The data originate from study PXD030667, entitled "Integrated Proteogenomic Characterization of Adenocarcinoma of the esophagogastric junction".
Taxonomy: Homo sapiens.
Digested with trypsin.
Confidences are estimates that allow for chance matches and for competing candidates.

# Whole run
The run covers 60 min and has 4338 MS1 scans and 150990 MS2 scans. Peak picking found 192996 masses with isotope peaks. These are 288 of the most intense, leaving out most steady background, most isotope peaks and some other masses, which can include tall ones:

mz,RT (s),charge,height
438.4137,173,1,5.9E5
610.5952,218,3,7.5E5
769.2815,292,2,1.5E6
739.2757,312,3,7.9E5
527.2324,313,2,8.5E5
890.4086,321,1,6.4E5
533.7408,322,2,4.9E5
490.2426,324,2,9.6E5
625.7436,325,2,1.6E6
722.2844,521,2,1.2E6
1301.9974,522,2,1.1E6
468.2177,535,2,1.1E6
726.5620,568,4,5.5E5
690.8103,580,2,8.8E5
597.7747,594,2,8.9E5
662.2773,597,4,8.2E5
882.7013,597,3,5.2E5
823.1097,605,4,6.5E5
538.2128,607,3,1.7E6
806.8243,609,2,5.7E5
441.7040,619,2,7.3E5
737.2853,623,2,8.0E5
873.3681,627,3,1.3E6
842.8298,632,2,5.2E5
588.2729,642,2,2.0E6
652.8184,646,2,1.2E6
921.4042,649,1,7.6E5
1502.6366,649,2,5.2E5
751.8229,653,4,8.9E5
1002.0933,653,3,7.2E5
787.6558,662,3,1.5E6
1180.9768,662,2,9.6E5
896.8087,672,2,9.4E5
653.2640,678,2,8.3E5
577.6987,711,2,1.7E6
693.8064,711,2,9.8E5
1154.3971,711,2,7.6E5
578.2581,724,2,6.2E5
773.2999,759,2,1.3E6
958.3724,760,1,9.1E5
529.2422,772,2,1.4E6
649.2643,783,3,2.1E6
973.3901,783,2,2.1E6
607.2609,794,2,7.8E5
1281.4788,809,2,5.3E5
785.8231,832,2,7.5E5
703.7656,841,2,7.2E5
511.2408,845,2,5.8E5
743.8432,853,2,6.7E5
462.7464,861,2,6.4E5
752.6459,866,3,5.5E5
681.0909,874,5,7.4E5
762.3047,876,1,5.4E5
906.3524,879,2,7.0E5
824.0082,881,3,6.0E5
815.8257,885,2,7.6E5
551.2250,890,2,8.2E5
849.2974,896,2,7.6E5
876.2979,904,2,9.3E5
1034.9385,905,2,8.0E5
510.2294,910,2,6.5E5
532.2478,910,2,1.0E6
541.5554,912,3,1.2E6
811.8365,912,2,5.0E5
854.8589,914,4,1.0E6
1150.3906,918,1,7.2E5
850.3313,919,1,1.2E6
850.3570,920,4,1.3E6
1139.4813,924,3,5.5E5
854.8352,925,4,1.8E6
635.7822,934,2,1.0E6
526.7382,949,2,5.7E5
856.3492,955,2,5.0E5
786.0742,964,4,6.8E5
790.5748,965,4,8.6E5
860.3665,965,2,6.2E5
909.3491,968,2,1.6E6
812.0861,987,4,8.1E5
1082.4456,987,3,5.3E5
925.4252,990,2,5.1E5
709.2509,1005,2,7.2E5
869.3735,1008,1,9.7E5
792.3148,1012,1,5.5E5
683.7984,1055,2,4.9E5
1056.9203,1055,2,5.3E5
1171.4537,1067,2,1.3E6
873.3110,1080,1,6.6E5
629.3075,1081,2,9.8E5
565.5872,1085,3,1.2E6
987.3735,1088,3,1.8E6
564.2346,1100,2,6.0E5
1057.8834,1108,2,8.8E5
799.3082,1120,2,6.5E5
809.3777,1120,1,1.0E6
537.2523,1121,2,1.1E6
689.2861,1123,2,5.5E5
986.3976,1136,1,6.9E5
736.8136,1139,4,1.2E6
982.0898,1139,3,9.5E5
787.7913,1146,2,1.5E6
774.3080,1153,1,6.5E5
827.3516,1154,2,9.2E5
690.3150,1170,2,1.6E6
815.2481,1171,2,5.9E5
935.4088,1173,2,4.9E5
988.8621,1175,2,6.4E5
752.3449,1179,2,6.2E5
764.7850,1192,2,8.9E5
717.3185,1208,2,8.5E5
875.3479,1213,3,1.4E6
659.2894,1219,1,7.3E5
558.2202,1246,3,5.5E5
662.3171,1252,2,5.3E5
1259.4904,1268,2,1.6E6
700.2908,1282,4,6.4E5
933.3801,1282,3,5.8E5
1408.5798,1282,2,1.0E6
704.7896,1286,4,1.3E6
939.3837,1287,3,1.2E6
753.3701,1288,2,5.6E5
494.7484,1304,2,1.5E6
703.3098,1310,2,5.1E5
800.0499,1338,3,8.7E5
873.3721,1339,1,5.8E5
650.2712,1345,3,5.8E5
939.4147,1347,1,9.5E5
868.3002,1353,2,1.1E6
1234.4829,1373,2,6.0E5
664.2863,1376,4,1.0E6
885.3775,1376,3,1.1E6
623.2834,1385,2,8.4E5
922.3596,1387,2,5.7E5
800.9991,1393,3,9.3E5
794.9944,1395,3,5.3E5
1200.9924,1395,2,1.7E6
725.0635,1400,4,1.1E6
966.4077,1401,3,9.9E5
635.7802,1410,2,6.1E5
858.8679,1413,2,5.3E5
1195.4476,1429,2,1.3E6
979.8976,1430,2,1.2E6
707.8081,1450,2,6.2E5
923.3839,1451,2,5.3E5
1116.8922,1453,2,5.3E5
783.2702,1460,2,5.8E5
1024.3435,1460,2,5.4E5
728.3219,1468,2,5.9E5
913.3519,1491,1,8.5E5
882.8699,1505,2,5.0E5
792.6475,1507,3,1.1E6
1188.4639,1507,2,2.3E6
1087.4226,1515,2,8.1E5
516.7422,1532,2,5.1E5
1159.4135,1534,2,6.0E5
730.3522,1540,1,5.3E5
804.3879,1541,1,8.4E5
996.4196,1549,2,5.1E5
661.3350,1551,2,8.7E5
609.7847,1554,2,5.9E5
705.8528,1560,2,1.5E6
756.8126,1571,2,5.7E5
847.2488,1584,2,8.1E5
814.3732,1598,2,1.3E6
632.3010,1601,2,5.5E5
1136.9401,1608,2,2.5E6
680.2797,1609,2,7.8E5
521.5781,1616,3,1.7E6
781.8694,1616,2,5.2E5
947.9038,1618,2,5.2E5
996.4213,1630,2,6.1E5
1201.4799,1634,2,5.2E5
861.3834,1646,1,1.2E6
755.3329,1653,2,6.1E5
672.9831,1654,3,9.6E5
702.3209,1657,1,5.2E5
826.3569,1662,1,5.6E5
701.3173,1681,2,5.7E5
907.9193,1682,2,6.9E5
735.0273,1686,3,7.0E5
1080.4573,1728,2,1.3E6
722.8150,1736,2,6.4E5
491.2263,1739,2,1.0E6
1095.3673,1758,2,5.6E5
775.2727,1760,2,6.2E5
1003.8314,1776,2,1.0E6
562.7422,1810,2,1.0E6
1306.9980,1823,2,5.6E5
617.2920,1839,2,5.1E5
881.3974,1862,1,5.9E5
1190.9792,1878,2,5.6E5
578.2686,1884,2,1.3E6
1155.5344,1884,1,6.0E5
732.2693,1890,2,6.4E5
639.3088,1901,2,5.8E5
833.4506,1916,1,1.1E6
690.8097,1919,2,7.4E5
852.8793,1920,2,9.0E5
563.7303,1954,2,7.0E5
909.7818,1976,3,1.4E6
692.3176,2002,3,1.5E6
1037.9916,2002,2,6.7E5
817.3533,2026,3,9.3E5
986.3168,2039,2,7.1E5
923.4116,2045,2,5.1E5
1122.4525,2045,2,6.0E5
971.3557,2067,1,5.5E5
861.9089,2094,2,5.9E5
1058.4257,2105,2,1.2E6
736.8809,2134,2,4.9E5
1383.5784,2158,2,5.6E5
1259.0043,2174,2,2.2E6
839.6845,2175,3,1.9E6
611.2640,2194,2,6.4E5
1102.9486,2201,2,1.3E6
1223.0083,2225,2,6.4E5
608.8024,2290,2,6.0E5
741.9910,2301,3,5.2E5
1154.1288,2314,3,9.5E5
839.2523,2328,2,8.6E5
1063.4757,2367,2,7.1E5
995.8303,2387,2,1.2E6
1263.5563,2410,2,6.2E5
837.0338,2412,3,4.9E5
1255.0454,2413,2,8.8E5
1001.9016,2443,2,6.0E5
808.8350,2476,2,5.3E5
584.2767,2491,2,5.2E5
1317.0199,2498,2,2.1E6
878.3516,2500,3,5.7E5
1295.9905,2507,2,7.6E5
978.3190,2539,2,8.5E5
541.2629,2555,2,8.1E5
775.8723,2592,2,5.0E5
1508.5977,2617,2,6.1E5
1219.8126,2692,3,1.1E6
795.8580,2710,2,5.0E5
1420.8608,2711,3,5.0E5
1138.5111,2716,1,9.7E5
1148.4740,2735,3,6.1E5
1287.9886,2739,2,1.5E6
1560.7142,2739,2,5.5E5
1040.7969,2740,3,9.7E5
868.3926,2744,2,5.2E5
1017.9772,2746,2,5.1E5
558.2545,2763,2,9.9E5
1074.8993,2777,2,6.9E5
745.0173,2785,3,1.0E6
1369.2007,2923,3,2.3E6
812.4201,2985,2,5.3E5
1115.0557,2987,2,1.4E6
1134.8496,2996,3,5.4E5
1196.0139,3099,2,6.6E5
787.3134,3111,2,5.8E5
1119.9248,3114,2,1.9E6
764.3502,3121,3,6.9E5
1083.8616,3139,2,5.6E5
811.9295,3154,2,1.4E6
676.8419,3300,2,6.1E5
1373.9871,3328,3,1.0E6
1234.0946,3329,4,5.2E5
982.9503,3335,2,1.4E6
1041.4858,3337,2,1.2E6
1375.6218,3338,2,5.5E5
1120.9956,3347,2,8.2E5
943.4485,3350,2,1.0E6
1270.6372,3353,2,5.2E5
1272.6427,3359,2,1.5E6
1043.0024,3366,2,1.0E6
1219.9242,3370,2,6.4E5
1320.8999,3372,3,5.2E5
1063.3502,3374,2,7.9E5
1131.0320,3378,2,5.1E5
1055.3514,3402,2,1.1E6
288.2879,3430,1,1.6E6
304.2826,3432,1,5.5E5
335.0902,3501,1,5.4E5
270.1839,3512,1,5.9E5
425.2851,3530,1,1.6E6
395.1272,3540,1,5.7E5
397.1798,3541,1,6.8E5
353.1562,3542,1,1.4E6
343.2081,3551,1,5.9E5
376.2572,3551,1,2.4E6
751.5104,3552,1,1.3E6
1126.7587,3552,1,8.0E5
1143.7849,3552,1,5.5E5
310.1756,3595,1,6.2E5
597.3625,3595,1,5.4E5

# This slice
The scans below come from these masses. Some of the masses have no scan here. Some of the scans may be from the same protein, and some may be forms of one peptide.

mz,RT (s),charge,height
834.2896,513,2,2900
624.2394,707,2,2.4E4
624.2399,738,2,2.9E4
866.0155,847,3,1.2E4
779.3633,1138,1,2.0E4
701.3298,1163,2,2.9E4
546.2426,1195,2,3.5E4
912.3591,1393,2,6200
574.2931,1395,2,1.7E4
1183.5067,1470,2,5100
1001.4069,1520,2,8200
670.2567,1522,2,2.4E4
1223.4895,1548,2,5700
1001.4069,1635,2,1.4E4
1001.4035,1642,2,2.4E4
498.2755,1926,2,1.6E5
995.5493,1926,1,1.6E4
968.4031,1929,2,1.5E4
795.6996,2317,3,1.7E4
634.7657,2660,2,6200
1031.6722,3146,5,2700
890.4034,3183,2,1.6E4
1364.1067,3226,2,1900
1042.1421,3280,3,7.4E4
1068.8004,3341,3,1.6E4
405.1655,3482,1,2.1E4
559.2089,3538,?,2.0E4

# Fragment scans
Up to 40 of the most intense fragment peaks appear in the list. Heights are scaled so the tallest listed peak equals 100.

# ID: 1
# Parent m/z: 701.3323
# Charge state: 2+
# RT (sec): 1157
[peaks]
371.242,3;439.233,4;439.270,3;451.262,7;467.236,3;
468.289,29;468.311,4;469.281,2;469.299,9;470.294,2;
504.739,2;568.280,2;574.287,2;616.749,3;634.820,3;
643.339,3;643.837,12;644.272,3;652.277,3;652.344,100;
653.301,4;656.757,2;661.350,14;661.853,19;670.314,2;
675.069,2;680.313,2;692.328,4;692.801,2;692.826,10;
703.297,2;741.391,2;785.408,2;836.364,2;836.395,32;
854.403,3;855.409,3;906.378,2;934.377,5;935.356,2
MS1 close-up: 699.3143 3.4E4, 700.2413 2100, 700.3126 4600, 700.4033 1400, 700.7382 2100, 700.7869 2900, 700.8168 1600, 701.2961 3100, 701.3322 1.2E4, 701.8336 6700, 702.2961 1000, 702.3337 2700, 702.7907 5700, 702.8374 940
Suggested sequence: RGPAGEAGAS[Phospho]PPVR
Estimated probability: 75%
Protein: Beta-2-syntrophin (SNTB2, Q13425), if the peptide is right
Assignments: y3 at 371.242, b5 at 439.233, y4-NH3 at 451.262, b11-H3PO4++ at 467.236, y4 at 468.289, b6 at 568.280, y13-H3PO4++ at 574.287, parent-H3PO4++ at 652.344, parent-H2O++ at 692.328, parent-NH3++ at 692.826, b10-H3PO4 at 836.395, a10 at 906.378, b10 at 934.377

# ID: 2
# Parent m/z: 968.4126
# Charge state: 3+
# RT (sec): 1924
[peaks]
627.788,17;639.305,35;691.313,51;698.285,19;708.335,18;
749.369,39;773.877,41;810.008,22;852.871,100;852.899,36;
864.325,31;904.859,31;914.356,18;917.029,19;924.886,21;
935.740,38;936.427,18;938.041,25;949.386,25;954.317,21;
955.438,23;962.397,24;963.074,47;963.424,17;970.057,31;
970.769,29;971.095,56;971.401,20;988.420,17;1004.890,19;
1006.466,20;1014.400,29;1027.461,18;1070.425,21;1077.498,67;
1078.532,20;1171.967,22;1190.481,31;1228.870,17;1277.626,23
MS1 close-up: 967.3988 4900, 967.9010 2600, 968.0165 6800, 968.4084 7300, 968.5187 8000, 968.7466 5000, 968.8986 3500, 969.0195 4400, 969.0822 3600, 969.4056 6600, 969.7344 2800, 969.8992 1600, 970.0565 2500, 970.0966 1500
Suggested sequence: T[Phospho]TDEGAKN[Deamidated]NEESPTATVAEQGEDITSK
Estimated probability: 20%
Lower-ranked matches: T[Phospho]TDEGAKNN[Deamidated]EESPTATVAEQGEDITSK (20%); TTDEGAKNNEES[Phospho]PTATVAEQGEDITSK at M+1 (10%)
Protein: Peptidyl-prolyl cis-trans isomerase FKBP5 (FKBP5, Q13451), if the peptide is right
Assignments (first sequence): y12++ at 639.305, y7 at 749.369, y15++ at 773.877, b16++ at 864.325, b17-H2O++ at 904.859, parent-H3PO4+++ at 935.740, b18++ at 949.386, parent-H2O+++ at 962.397, b19-H2O++ at 1004.890, y9 at 1006.466, y10 at 1077.498, y12 at 1277.626

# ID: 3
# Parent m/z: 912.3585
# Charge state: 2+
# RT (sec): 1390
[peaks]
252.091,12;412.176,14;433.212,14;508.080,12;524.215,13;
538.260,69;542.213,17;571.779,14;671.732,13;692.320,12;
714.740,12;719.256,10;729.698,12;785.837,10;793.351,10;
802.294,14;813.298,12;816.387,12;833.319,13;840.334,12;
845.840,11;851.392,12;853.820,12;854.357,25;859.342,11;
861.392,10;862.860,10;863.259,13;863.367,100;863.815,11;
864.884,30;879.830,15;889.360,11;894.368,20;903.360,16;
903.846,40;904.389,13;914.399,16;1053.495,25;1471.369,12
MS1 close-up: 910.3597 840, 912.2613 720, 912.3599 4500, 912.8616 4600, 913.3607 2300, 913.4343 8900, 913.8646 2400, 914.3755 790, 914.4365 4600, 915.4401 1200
Suggested sequence: GT[Phospho]DSQAMEEEKPEGHV
Estimated probability: 60%
Lower-ranked matches: GTDS[Phospho]QAMEEEKPEGHV (25%)
Protein: Peptidyl-prolyl cis-trans isomerase FKBP5 (FKBP5, Q13451)
Assignments (first sequence): y5 at 538.260, y12++ at 692.320, y14++ at 793.351, b15++ at 853.820, parent-H2O++ at 903.360, y9 at 1053.495

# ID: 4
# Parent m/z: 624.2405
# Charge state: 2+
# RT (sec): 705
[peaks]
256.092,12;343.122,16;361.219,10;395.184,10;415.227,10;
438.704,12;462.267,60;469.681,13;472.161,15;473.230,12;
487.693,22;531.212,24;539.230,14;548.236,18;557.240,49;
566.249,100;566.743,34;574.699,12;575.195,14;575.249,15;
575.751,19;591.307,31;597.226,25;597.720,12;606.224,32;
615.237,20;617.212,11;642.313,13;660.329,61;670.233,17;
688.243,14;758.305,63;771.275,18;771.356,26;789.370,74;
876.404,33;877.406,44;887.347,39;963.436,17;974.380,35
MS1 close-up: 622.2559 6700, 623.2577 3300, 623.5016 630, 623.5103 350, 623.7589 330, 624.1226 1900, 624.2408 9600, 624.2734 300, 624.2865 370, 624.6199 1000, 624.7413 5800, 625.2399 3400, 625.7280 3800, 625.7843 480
Suggested sequence: EGSSES[Phospho]ETSVR
Estimated probability: 99%
Protein: Cingulin (CGN, Q9P2M7)
Assignments: b3-H2O at 256.092, b4-H2O at 343.122, y3 at 361.219, y8-H3PO4++ at 438.704, y4 at 462.267, y8++ at 487.693, y9++ at 531.212, parent-H3PO4++ at 575.249, parent-H3PO4++ isotope at 575.751, y5 at 591.307, parent-H2O++ at 615.237, y6-H3PO4 at 660.329, b7-H3PO4 at 688.243, y6 at 758.305, y7-H3PO4 at 789.370, y8-H3PO4 at 876.404, y7 at 887.347, y9-H3PO4 at 963.436, y8 at 974.380

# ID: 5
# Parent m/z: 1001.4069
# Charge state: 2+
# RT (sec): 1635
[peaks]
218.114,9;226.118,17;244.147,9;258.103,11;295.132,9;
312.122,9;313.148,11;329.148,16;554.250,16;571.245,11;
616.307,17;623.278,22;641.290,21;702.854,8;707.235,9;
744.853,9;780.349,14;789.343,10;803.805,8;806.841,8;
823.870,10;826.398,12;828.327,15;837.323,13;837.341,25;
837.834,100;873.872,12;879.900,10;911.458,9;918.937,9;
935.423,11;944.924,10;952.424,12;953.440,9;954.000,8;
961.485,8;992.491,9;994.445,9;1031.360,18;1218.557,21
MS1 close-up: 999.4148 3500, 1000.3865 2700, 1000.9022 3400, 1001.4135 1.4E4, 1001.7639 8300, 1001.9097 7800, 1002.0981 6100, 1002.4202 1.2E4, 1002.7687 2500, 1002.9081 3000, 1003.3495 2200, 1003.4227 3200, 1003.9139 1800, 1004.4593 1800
Suggested sequence: EGAAPQSPSFSGSEDSGS[Phospho]PK
Estimated probability: 25%
Lower-ranked matches: EGAAPQS[Phospho]PSFSGSEDSGSPK (10%); EGAAPQSPSFSGSEDS[Phospho]GSPK (5%)
Protein: Beta-2-syntrophin (SNTB2, Q13425), if the peptide is right
Assignments (first sequence): b3 at 258.103, b4 at 329.148, b6 at 554.250, b7-H2O at 623.278, b7 at 641.290, y17-H3PO4++ at 823.870, y16-H2O++ at 828.327, y16++ at 837.341, parent-H3PO4++ at 952.424

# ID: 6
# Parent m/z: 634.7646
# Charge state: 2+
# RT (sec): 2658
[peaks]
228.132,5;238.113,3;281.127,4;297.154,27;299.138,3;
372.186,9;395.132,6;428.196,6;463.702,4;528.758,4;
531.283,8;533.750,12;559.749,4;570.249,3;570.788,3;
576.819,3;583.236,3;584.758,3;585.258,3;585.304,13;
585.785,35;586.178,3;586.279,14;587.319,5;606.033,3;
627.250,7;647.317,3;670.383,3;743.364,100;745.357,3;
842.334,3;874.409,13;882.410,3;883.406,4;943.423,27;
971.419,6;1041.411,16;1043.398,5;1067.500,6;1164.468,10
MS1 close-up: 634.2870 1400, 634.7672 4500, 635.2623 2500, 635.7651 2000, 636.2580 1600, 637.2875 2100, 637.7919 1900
Suggested sequence: NLS[Phospho]MPDLENR
Estimated probability: 99%
Protein: Beta-2-syntrophin (SNTB2, Q13425)
Assignments: b2 at 228.132, b3-H3PO4 at 297.154, y6++ at 372.186, b3 at 395.132, b4-H3PO4 at 428.196, y9-H3PO4++ at 528.758, y4 at 531.283, parent-H3PO4++ at 585.785, y6 at 743.364, y7 at 874.409, b8-H3PO4 at 882.410, y8-H3PO4 at 943.423, y8 at 1041.411

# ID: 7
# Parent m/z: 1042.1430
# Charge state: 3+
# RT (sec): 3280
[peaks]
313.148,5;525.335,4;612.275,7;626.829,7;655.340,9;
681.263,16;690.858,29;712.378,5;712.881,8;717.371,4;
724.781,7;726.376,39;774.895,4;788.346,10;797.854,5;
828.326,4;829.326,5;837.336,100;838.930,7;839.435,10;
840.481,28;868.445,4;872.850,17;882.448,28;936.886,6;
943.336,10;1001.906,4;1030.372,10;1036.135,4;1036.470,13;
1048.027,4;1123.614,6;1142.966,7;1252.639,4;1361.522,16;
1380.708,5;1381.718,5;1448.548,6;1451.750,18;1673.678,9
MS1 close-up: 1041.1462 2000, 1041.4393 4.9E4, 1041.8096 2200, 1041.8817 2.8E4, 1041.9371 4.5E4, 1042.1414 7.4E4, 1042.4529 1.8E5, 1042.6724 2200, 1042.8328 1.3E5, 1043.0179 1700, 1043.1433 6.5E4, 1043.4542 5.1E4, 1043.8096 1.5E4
Suggested sequence: KPSLVSDLPWEGAAPQSPSFSGSEDSGS[Phospho]PK
Estimated probability: 60%
Lower-ranked matches: KPSLVSDLPWEGAAPQSPSFSGSEDS[Phospho]GSPK (15%); KPSLVSDLPWEGAAPQSPSFSGS[Phospho]EDSGSPK (15%)
Protein: Beta-2-syntrophin (SNTB2, Q13425)
Assignments (first sequence): internal PQS at 313.148, b5 at 525.335, internal PWEGAA at 612.275, b11++ at 626.829, b12++ at 655.340, y13++ at 681.263, b13++ at 690.858, b14-H2O++ at 717.371, y14++ at 724.781, b14++ at 726.376, b15++ at 774.895, y8-H3PO4 at 788.346, y16-H2O++ at 828.326, y16++ at 837.336, b16++ at 838.930, b16++ isotope at 839.435, b8 at 840.481, y17++ at 872.850, b17++ at 882.448, y19++ at 936.886, y9 at 943.336, y10 at 1030.372, parent-H2O+++ at 1036.135, parent-NH3+++ at 1036.470, b20++ at 1048.027, b10 at 1123.614, y22++ at 1142.966, b11 at 1252.639, y13 at 1361.522, b13 at 1380.708, b13 isotope at 1381.718, y14 at 1448.548, b14 at 1451.750, y16 at 1673.678

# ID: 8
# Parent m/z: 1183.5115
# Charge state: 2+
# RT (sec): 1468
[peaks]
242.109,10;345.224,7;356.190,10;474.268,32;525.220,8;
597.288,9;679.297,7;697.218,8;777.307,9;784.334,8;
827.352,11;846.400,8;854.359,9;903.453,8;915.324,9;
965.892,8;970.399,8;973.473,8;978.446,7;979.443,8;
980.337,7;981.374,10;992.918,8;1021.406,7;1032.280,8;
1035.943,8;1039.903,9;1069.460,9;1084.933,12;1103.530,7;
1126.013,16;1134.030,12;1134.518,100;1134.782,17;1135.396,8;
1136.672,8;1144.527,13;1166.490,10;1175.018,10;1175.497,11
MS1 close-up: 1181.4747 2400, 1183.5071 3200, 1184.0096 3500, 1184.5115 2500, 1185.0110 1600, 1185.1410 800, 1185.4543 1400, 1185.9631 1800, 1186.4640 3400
Suggested sequence: GPSAAGEQEPDKES[Phospho]GASVDEVAR
Estimated probability: 85%
Protein: Methionine aminopeptidase 2 (METAP2, P50579)
Assignments: y3 at 345.224, y4 at 474.268, b9 at 827.352, y9 at 903.453, y19-H3PO4++ at 978.446, parent-H3PO4++ at 1134.518

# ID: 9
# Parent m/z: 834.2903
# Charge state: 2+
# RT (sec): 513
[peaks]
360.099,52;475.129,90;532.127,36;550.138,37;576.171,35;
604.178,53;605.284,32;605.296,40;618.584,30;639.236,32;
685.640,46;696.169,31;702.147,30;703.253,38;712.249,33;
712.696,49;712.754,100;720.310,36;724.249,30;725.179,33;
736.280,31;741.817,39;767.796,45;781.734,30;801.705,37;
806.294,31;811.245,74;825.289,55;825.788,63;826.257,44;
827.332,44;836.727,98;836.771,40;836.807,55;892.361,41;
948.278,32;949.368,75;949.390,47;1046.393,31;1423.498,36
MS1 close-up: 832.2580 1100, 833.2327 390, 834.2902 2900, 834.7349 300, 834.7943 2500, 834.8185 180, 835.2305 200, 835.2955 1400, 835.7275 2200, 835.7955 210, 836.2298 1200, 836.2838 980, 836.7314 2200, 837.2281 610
Suggested sequence: DEDDEDGDGDGDGATGK
Estimated probability: 98%
Protein: Methionine aminopeptidase 2 (METAP2, P50579)
Assignments: b3 at 360.099, b4 at 475.129, a5 at 576.171, b5 at 604.178, y7 at 605.284, y15-H2O++ at 703.253, y15++ at 712.249, y8 at 720.310, parent-H2O++ at 825.289, parent-NH3++ at 825.788, y10 at 892.361, b9 at 948.278, y11 at 949.390, y12-H2O at 1046.393, y15 at 1423.498

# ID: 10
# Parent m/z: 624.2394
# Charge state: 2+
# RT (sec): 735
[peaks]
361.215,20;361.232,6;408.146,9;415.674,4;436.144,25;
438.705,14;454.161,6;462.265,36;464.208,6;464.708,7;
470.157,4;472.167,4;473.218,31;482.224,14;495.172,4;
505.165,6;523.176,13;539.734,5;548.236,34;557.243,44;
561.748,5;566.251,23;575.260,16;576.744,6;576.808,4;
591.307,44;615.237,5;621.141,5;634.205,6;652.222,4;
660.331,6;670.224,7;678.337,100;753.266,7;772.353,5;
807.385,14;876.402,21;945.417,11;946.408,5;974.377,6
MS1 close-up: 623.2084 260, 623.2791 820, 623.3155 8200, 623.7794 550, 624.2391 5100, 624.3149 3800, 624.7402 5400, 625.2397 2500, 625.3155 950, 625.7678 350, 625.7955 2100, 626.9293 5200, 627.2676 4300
Same precursor as scan 4. A modification may sit on another residue here, which would move the fragments between the two sites. The peaks in common include that scan's y3, y4, y5 and y8.
Suggested sequence: EGSS[Phospho]ESETSVR
Estimated probability: 99%
Protein: Cingulin (CGN, Q9P2M7)
Assignments: y3 at 361.215, y8-H3PO4++ at 438.705, y4 at 462.265, b5-H3PO4 at 472.167, y9-H3PO4++ at 482.224, y5 at 591.307, parent-H2O++ at 615.237, y6-H2O at 660.331, y6 at 678.337, y7 at 807.385, y8-H3PO4 at 876.402, y8 at 974.377

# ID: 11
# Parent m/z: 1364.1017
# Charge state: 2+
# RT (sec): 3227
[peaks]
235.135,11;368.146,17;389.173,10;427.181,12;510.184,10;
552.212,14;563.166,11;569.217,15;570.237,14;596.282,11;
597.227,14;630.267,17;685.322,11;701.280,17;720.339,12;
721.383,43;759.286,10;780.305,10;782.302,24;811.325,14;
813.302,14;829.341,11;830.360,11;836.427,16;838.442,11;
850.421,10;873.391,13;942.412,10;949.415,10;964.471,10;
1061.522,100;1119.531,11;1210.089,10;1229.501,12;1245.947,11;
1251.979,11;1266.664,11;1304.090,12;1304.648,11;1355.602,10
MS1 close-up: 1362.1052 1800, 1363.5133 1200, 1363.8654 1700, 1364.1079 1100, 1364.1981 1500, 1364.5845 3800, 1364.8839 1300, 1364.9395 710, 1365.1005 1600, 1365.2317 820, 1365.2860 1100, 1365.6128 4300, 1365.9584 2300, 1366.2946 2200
Suggested sequence: GANDQGASGALSS[Phospho]DLELPENPYSQVK
Estimated probability: 35%
Lower-ranked matches: GANDQGASGALS[Phospho]SDLELPENPYSQVK (25%)
Protein: Cingulin (CGN, Q9P2M7), if the peptide is right
Assignments (first sequence): b7-NH3 at 597.227, b8 at 701.280, y6 at 721.383, b10-H2O at 811.325, b10 at 829.341, b11 at 942.412, y8 at 964.471, y9 at 1061.522, parent-NH3++ at 1355.602

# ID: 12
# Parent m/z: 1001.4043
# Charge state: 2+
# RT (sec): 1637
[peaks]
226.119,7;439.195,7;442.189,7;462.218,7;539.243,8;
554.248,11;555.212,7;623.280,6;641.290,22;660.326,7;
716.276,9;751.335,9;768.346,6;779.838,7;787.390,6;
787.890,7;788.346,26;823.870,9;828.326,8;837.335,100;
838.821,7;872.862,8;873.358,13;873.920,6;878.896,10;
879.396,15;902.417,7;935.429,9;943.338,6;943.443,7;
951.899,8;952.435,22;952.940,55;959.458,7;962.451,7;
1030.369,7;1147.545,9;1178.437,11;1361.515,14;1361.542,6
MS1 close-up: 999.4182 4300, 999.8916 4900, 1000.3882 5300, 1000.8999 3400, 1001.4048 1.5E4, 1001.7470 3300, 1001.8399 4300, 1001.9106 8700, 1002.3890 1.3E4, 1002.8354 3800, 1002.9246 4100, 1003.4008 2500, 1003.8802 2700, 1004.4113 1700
Suggested sequence: EGAAPQSPSFSGSEDSGS[Phospho]PK
Estimated probability: 65%
Lower-ranked matches: EGAAPQSPSFSGSEDS[Phospho]GSPK (20%)
Protein: Beta-2-syntrophin (SNTB2, Q13425)
Assignments (first sequence): internal PQ at 226.119, b6 at 554.248, y5 at 555.212, b7-H2O at 623.280, b7 at 641.290, y14-NH3++ at 716.276, y8-H3PO4 at 788.346, y17-H3PO4++ at 823.870, y16-H2O++ at 828.326, y16++ at 837.335, y17++ at 872.862, y17++ isotope at 873.358, y9 at 943.338, parent-H3PO4++ at 952.435, y10 at 1030.369, y13 at 1361.515

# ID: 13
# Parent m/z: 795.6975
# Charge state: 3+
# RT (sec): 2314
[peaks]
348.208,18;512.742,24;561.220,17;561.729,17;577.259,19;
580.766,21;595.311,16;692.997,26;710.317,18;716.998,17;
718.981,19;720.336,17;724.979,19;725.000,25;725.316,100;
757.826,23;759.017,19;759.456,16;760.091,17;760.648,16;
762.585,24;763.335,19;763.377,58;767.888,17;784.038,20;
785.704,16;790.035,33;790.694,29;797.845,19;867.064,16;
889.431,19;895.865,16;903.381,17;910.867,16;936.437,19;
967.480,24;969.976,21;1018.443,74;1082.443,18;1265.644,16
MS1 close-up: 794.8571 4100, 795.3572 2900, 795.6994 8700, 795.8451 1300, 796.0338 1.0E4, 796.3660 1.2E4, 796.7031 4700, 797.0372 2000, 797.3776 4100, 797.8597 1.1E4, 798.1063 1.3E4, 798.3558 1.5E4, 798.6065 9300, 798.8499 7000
Suggested sequence: LVHSGSGC[Carbamidomethyl]RS[Phospho]PSLGSDLTFATR
Estimated probability: 30%
Lower-ranked matches: LVHSGSGC[Carbamidomethyl]RSPS[Phospho]LGSDLTFATR (10%); LVHSGS[Phospho]GC[Carbamidomethyl]RSPSLGSDLTFATR (10%); LVHS[Phospho]GSGC[Carbamidomethyl]RSPSLGSDLTFATR (5%)
Protein: Beta-2-syntrophin (SNTB2, Q13425), if the peptide is right
Assignments (first sequence): b10++ at 561.220, y5 at 595.311, parent-NH3+++ at 790.035, b9-H2O at 936.437, y9 at 967.480, y19++ at 1018.443

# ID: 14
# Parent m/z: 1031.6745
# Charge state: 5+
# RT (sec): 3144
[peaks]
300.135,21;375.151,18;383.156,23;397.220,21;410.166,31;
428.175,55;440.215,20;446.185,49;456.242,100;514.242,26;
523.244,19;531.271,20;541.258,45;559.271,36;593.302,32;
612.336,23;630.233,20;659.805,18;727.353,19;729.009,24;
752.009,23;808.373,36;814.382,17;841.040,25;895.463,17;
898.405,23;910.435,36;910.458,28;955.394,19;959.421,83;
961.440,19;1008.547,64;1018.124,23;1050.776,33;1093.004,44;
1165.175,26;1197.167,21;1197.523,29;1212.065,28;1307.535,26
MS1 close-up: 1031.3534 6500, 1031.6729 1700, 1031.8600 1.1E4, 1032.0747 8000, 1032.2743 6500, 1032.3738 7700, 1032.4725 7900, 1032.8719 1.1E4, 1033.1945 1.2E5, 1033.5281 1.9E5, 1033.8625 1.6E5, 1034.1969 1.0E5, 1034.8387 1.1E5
Suggested sequence: none found

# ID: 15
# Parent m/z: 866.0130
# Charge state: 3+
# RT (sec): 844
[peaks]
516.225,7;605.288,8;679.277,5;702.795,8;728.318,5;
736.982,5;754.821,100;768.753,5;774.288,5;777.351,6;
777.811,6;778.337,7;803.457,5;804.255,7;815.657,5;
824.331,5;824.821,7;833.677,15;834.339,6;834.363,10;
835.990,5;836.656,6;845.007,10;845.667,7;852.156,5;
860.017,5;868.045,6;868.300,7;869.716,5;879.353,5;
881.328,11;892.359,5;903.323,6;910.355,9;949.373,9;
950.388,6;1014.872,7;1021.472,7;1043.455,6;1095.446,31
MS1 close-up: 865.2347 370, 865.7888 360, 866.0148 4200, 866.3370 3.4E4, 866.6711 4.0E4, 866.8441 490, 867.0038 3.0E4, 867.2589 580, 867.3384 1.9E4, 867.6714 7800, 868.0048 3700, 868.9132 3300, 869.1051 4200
Relative to scan 9, the neutral mass is about 928.45 Da heavier. Recurring here: that scan's y7, y10 and y11.
Suggested sequence: SALEDKERDEDDEDGDGDGDGATGK
Estimated probability: 60%
Protein: Methionine aminopeptidase 2 (METAP2, P50579), if the peptide is right
Assignments: b5 at 516.225, y7 at 605.288, b14++ at 824.331, parent-H2O+++ at 860.017, y10 at 892.359, y18-H2O++ at 903.323, b16++ at 910.355, y11 at 949.373

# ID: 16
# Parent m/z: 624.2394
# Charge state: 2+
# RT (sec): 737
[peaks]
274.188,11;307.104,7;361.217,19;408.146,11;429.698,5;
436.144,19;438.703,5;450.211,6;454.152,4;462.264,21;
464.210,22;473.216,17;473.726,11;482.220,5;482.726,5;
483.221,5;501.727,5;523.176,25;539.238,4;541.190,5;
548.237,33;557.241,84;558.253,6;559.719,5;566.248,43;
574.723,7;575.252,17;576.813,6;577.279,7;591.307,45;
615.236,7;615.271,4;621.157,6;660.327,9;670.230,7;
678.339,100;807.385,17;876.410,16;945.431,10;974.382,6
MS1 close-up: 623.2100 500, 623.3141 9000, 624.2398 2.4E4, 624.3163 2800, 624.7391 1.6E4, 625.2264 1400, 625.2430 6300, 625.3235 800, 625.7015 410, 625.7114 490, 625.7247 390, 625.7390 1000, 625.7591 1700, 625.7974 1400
Same precursor as scan 10 and at about the same time. Recurring here: that scan's y3, y4, y5, y6, y7 and y8.
Suggested sequence: EGSS[Phospho]ESETSVR
Estimated probability: 99%
Protein: Cingulin (CGN, Q9P2M7)
Assignments: y2 at 274.188, y3 at 361.217, y8-H3PO4++ at 438.703, y4 at 462.264, y9-H3PO4++ at 482.220, y9-H3PO4++ isotope at 482.726, y10++ at 559.719, parent-H3PO4++ at 575.252, y5 at 591.307, parent-H2O++ at 615.236, y6-H2O at 660.327, y6 at 678.339, y7 at 807.385, y8-H3PO4 at 876.410, y8 at 974.382

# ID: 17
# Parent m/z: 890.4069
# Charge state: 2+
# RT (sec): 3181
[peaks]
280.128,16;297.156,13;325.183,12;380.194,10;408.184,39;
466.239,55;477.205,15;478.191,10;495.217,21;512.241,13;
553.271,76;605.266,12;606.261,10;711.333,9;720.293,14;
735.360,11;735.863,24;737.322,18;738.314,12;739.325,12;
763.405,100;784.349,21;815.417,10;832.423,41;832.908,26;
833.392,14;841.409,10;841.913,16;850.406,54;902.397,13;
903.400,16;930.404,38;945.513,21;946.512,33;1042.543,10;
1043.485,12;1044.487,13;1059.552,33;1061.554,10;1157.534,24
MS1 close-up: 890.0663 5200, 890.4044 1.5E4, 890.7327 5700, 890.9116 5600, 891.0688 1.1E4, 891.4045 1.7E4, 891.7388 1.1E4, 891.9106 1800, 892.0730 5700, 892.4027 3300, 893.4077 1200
Suggested sequence: [Gln->pyro-Glu]-QPAQSQNLS[Phospho]PLSGFSR
Estimated probability: 99%
Protein: Cingulin (CGN, Q9P2M7)
Assignments: b3 at 280.128, internal PAQ at 297.156, a4 at 380.194, b4 at 408.184, y4 at 466.239, b5-H2O at 477.205, b5-NH3 at 478.191, b5 at 495.217, internal PAQSQ at 512.241, y5 at 553.271, b6-H2O at 605.266, b7-NH3 at 720.293, b7 at 737.322, y7 at 763.405, y8-H3PO4 at 832.423, parent-H3PO4++ at 841.409, parent-H3PO4++ isotope at 841.913, b8 at 850.406, y8 at 930.404, y9-H3PO4 at 945.513, y9 at 1043.485, y9 isotope at 1044.487, y10-H3PO4 at 1059.552, y10 at 1157.534

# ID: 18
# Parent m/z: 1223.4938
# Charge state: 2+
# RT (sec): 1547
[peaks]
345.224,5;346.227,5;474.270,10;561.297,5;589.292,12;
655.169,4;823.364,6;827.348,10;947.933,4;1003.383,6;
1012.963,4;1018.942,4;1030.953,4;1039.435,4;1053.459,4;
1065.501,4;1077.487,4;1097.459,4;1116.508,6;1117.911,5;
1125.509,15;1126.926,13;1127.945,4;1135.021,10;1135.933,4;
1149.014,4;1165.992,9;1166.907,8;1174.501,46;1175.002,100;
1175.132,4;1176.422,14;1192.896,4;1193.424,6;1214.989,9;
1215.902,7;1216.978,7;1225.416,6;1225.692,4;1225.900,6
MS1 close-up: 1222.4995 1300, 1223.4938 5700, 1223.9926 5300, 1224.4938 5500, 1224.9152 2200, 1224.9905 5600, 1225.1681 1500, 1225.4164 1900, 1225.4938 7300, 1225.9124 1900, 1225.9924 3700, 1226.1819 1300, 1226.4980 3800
Relative to scan 8, the neutral mass is about 79.96 Da heavier. Recurring here: scan 8's b9, y3 and y4.
Suggested sequence: GPSAAGEQEPDKES[Phospho]GAS[Phospho]VDEVAR
Estimated probability: 90%
Protein: Methionine aminopeptidase 2 (METAP2, P50579)
Assignments: y3 at 345.224, y4 at 474.270, y5 at 589.292, b9 at 827.348, y17++ at 1003.383, b11 at 1039.435, y21-H3PO4++ at 1097.459, b22-NH3++ at 1127.945, parent-H3PO4++ at 1174.501, parent-H3PO4++ isotope at 1175.002, parent-NH3++ at 1214.989

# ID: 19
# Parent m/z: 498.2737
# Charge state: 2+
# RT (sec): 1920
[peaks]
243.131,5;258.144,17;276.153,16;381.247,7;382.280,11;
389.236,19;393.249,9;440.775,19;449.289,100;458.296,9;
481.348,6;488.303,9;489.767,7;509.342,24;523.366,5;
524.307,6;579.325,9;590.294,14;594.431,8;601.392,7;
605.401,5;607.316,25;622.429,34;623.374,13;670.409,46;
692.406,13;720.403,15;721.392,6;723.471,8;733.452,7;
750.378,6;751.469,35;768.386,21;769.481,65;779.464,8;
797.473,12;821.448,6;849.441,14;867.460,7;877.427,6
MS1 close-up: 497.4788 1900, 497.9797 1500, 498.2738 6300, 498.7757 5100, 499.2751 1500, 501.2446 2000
Suggested sequence: KVS[Phospho]LVLEK
Estimated probability: 99%
Protein: Cingulin (CGN, Q9P2M7)
Assignments: internal LE at 243.131, y2-H2O at 258.144, y2 at 276.153, y3 at 389.236, parent-H3PO4++ at 449.289, y4 at 488.303, parent-NH3++ at 489.767, b5-H3PO4 at 509.342, a5 at 579.325, b5-NH3 at 590.294, y5 at 601.392, b5 at 607.316, b6-H3PO4 at 622.429, y6-H3PO4 at 670.409, a6 at 692.406, b6 at 720.403, y6-H2O at 750.378, b7-H3PO4 at 751.469, y6 at 768.386, y7-H3PO4 at 769.481, a7 at 821.448, b7 at 849.441, y7 at 867.460

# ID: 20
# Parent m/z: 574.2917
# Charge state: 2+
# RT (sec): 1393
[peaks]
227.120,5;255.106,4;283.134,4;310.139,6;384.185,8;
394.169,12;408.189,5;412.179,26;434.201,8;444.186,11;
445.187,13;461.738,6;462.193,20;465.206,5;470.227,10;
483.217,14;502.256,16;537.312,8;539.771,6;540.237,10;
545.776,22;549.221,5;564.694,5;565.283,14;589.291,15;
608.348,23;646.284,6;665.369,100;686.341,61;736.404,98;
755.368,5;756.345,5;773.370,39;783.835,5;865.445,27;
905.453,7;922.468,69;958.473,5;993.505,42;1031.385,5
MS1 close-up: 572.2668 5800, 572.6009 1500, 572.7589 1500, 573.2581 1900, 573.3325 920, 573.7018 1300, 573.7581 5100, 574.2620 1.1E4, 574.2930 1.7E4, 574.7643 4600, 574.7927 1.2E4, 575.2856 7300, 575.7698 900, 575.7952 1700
Suggested sequence: GPAGEAGAS[Dehydrated]PPVR
Estimated probability: 85%
Protein: Beta-2-syntrophin (SNTB2, Q13425)
Assignments: a5 at 384.185, b5-H2O at 394.169, b5 at 412.179, y10++ at 461.738, b6-H2O at 465.206, b6 at 483.217, y5 at 537.312, b7 at 540.237, parent-H2O++ at 565.283, y6 at 608.348, y7 at 665.369, y8 at 736.404, y9 at 865.445, y10 at 922.468, y11 at 993.505

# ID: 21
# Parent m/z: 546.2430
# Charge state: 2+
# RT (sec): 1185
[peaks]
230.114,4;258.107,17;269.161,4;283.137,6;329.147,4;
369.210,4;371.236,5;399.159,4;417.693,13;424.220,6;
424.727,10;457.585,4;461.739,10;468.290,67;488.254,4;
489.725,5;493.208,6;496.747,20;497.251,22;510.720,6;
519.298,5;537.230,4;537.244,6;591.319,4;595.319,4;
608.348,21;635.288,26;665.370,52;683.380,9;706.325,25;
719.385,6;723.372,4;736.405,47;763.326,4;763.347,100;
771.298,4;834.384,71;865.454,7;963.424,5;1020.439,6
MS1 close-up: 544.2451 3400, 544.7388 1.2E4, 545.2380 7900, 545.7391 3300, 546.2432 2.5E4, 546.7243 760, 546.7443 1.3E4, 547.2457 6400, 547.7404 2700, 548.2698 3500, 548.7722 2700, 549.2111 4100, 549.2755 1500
Suggested sequence: AGEAGAS[Phospho]PPVR
Estimated probability: 99%
Protein: Beta-2-syntrophin (SNTB2, Q13425)
Assignments: a3 at 230.114, b3 at 258.107, y5-H3PO4++ at 269.161, b4 at 329.147, y3 at 371.236, y8++ at 417.693, y10-H3PO4++ at 461.739, y4 at 468.290, parent-H3PO4++ at 497.251, y10++ at 510.720, parent-H2O++ at 537.244, y6-H3PO4 at 608.348, y5 at 635.288, y7-H3PO4 at 665.370, y6 at 706.325, y8-H3PO4 at 736.405, y7 at 763.347, y8 at 834.384, y9-H3PO4 at 865.454, y9 at 963.424, y10 at 1020.439

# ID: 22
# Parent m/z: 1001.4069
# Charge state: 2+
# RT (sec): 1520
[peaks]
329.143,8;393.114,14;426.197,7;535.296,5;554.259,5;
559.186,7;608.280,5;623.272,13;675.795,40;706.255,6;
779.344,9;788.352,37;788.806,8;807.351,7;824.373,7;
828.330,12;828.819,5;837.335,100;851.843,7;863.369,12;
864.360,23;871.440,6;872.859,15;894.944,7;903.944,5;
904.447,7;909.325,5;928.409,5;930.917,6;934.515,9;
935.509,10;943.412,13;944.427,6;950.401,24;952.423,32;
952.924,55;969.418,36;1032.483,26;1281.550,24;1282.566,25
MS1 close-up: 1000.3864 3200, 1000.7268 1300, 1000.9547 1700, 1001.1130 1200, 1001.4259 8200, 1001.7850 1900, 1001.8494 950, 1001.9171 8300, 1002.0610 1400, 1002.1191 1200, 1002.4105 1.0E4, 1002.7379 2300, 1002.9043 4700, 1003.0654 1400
Suggested sequence: EGAAPQS[Phospho]PSFSGSEDSGSPK
Estimated probability: 90%
Protein: Beta-2-syntrophin (SNTB2, Q13425)
Assignments: b4 at 329.143, internal PQS[Phospho] at 393.114, b5 at 426.197, b6 at 554.259, b7-H3PO4 at 623.272, y14-H3PO4++ at 675.795, y15++ at 788.806, b9-H3PO4 at 807.351, y16-H2O++ at 828.330, y16-NH3++ at 828.819, y16++ at 837.335, y9 at 863.369, y17++ at 872.859, y10 at 950.401, parent-H3PO4++ at 952.423, parent-H3PO4++ isotope at 952.924, y13 at 1281.550

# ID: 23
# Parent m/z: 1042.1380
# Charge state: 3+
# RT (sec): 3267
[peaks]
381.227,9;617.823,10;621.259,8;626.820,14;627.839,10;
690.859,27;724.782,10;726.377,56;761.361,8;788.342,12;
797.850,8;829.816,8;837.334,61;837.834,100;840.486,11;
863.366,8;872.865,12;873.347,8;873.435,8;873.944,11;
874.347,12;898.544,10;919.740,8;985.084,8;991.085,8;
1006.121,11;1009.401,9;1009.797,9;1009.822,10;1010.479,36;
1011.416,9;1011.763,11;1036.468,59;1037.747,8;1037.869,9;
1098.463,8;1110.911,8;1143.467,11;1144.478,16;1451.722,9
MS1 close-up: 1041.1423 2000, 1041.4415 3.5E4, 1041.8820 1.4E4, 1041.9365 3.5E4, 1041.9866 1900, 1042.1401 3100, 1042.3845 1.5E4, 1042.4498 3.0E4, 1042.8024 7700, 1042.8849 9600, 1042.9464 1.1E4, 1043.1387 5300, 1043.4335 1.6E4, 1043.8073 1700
Suggested sequence: KPSLVSDLPWEGAAPQS[Phospho]PSFSGSEDSGSPK
Estimated probability: 15%
Lower-ranked matches: KPSLVSDLPWEGAAPQSPSFS[Phospho]GSEDSGSPK (15%); KPSLVSDLPWEGAAPQSPS[Phospho]FSGSEDSGSPK (15%); KPSLVSDLPWEGAAPQSPSFSGSEDSGS[Phospho]PK (5%)
Protein: Beta-2-syntrophin (SNTB2, Q13425), if the peptide is right
Assignments (first sequence): b11-H2O++ at 617.823, b11++ at 626.820, b13++ at 690.859, y14++ at 724.782, b14++ at 726.377, y8-H2O at 788.342, y16++ at 837.334, y16++ isotope at 837.834, b8 at 840.486, y9 at 863.366, y17++ at 872.865, b17-H3PO4++ at 873.435, b17-H3PO4++ isotope at 873.944, parent-NH3+++ at 1036.468

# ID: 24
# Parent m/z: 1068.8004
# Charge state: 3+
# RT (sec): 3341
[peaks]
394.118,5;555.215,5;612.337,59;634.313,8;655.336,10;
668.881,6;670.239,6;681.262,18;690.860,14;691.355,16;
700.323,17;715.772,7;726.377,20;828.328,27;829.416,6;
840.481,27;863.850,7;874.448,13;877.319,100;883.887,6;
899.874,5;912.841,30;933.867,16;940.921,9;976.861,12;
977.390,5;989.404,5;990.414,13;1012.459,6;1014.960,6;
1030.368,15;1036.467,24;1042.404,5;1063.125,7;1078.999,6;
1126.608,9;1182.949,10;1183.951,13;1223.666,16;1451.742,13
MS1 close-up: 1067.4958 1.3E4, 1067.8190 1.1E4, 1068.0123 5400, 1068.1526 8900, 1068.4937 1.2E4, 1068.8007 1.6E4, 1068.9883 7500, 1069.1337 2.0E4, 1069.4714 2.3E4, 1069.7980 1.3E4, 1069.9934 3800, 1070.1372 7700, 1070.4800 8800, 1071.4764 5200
Suggested sequence: KPSLVSDLPWEGAAPQS[Phospho]PSFSGSEDSGS[Phospho]PK
Estimated probability: 70%
Lower-ranked matches: KPSLVSDLPWEGAAPQS[Phospho]PSFSGSEDS[Phospho]GSPK (10%); KPSLVSDLPWEGAAPQSPS[Phospho]FSGSEDSGS[Phospho]PK (5%)
Protein: Beta-2-syntrophin (SNTB2, Q13425)
Assignments (first sequence): y5 at 555.215, b12++ at 655.336, y6 at 670.239, y13++ at 681.262, b13++ at 690.860, y14-H3PO4++ at 715.772, b14++ at 726.377, y16-H3PO4++ at 828.328, b8 at 840.481, y17-H3PO4++ at 863.850, y16++ at 877.319, y17++ at 912.841, y19++ at 976.861, y10 at 1030.368, parent-NH3+++ at 1063.125, b20-H2O++ at 1078.999, y22++ at 1182.949, b14 at 1451.742

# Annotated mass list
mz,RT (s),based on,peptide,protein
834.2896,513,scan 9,DEDDEDGDGDGDGATGK,METAP2
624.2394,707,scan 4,EGSSES[Phospho]ETSVR,CGN
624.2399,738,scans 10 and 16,EGSS[Phospho]ESETSVR,CGN
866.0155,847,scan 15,SALEDKERDEDDEDGDGDGDGATGK (uncertain),"METAP2, if the peptide is right"
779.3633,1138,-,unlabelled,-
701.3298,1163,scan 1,RGPAGEAGAS[Phospho]PPVR (uncertain),"SNTB2, if the peptide is right"
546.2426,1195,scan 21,AGEAGAS[Phospho]PPVR,SNTB2
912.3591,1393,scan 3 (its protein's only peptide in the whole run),GT[Phospho]DSQAMEEEKPEGHV (site uncertain),FKBP5 (rests on one peptide)
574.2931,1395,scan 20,GPAGEAGAS[Dehydrated]PPVR,SNTB2
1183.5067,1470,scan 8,GPSAAGEQEPDKES[Phospho]GASVDEVAR,METAP2
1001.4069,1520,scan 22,EGAAPQS[Phospho]PSFSGSEDSGSPK,SNTB2
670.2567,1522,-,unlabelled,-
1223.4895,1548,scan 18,GPSAAGEQEPDKES[Phospho]GAS[Phospho]VDEVAR,METAP2
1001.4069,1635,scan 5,EGAAPQSPSFSGSEDSGS[Phospho]PK (only a guess),"SNTB2, if the peptide is right"
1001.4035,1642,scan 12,EGAAPQSPSFSGSEDSGS[Phospho]PK (site uncertain),SNTB2
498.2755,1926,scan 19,KVS[Phospho]LVLEK,CGN
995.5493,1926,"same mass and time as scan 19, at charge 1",KVS[Phospho]LVLEK,CGN
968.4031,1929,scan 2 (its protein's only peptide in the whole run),T[Phospho]TDEGAKN[Deamidated]NEESPTATVAEQGEDITSK (only a guess),"FKBP5, if the peptide is right (rests on one peptide)"
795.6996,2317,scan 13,LVHSGSGC[Carbamidomethyl]RS[Phospho]PSLGSDLTFATR (only a guess),"SNTB2, if the peptide is right"
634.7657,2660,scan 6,NLS[Phospho]MPDLENR,SNTB2
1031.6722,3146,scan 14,unlabelled,-
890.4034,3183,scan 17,[Gln->pyro-Glu]-QPAQSQNLS[Phospho]PLSGFSR,CGN
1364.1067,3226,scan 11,GANDQGASGALSS[Phospho]DLELPENPYSQVK (only a guess),"CGN, if the peptide is right"
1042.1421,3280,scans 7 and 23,KPSLVSDLPWEGAAPQSPSFSGSEDSGS[Phospho]PK (site uncertain),SNTB2
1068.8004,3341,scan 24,KPSLVSDLPWEGAAPQS[Phospho]PSFSGSEDSGS[Phospho]PK (site uncertain),SNTB2
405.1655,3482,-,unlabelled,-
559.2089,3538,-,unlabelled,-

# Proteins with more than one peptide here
- Scans 4, 10, 16, 17 and 19: 3 peptides of Cingulin (CGN, Q9P2M7). These scans cover residues 250-265, 324-334 and 336-343 of its 1203 residues. Scan 11 may belong here too.
- Scans 6, 7, 12, 20, 21, 22 and 24: 5 peptides of Beta-2-syntrophin (SNTB2, Q13425). These scans cover residues 102-114, 206-235 and 256-265 of its 540 residues. Scans 1, 5, 13 and 23 may belong here too.
- Scans 8, 9 and 18: 2 peptides of Methionine aminopeptidase 2 (METAP2, P50579). These scans cover residues 47-69 and 82-98 of its 478 residues. Scan 15 may belong here too.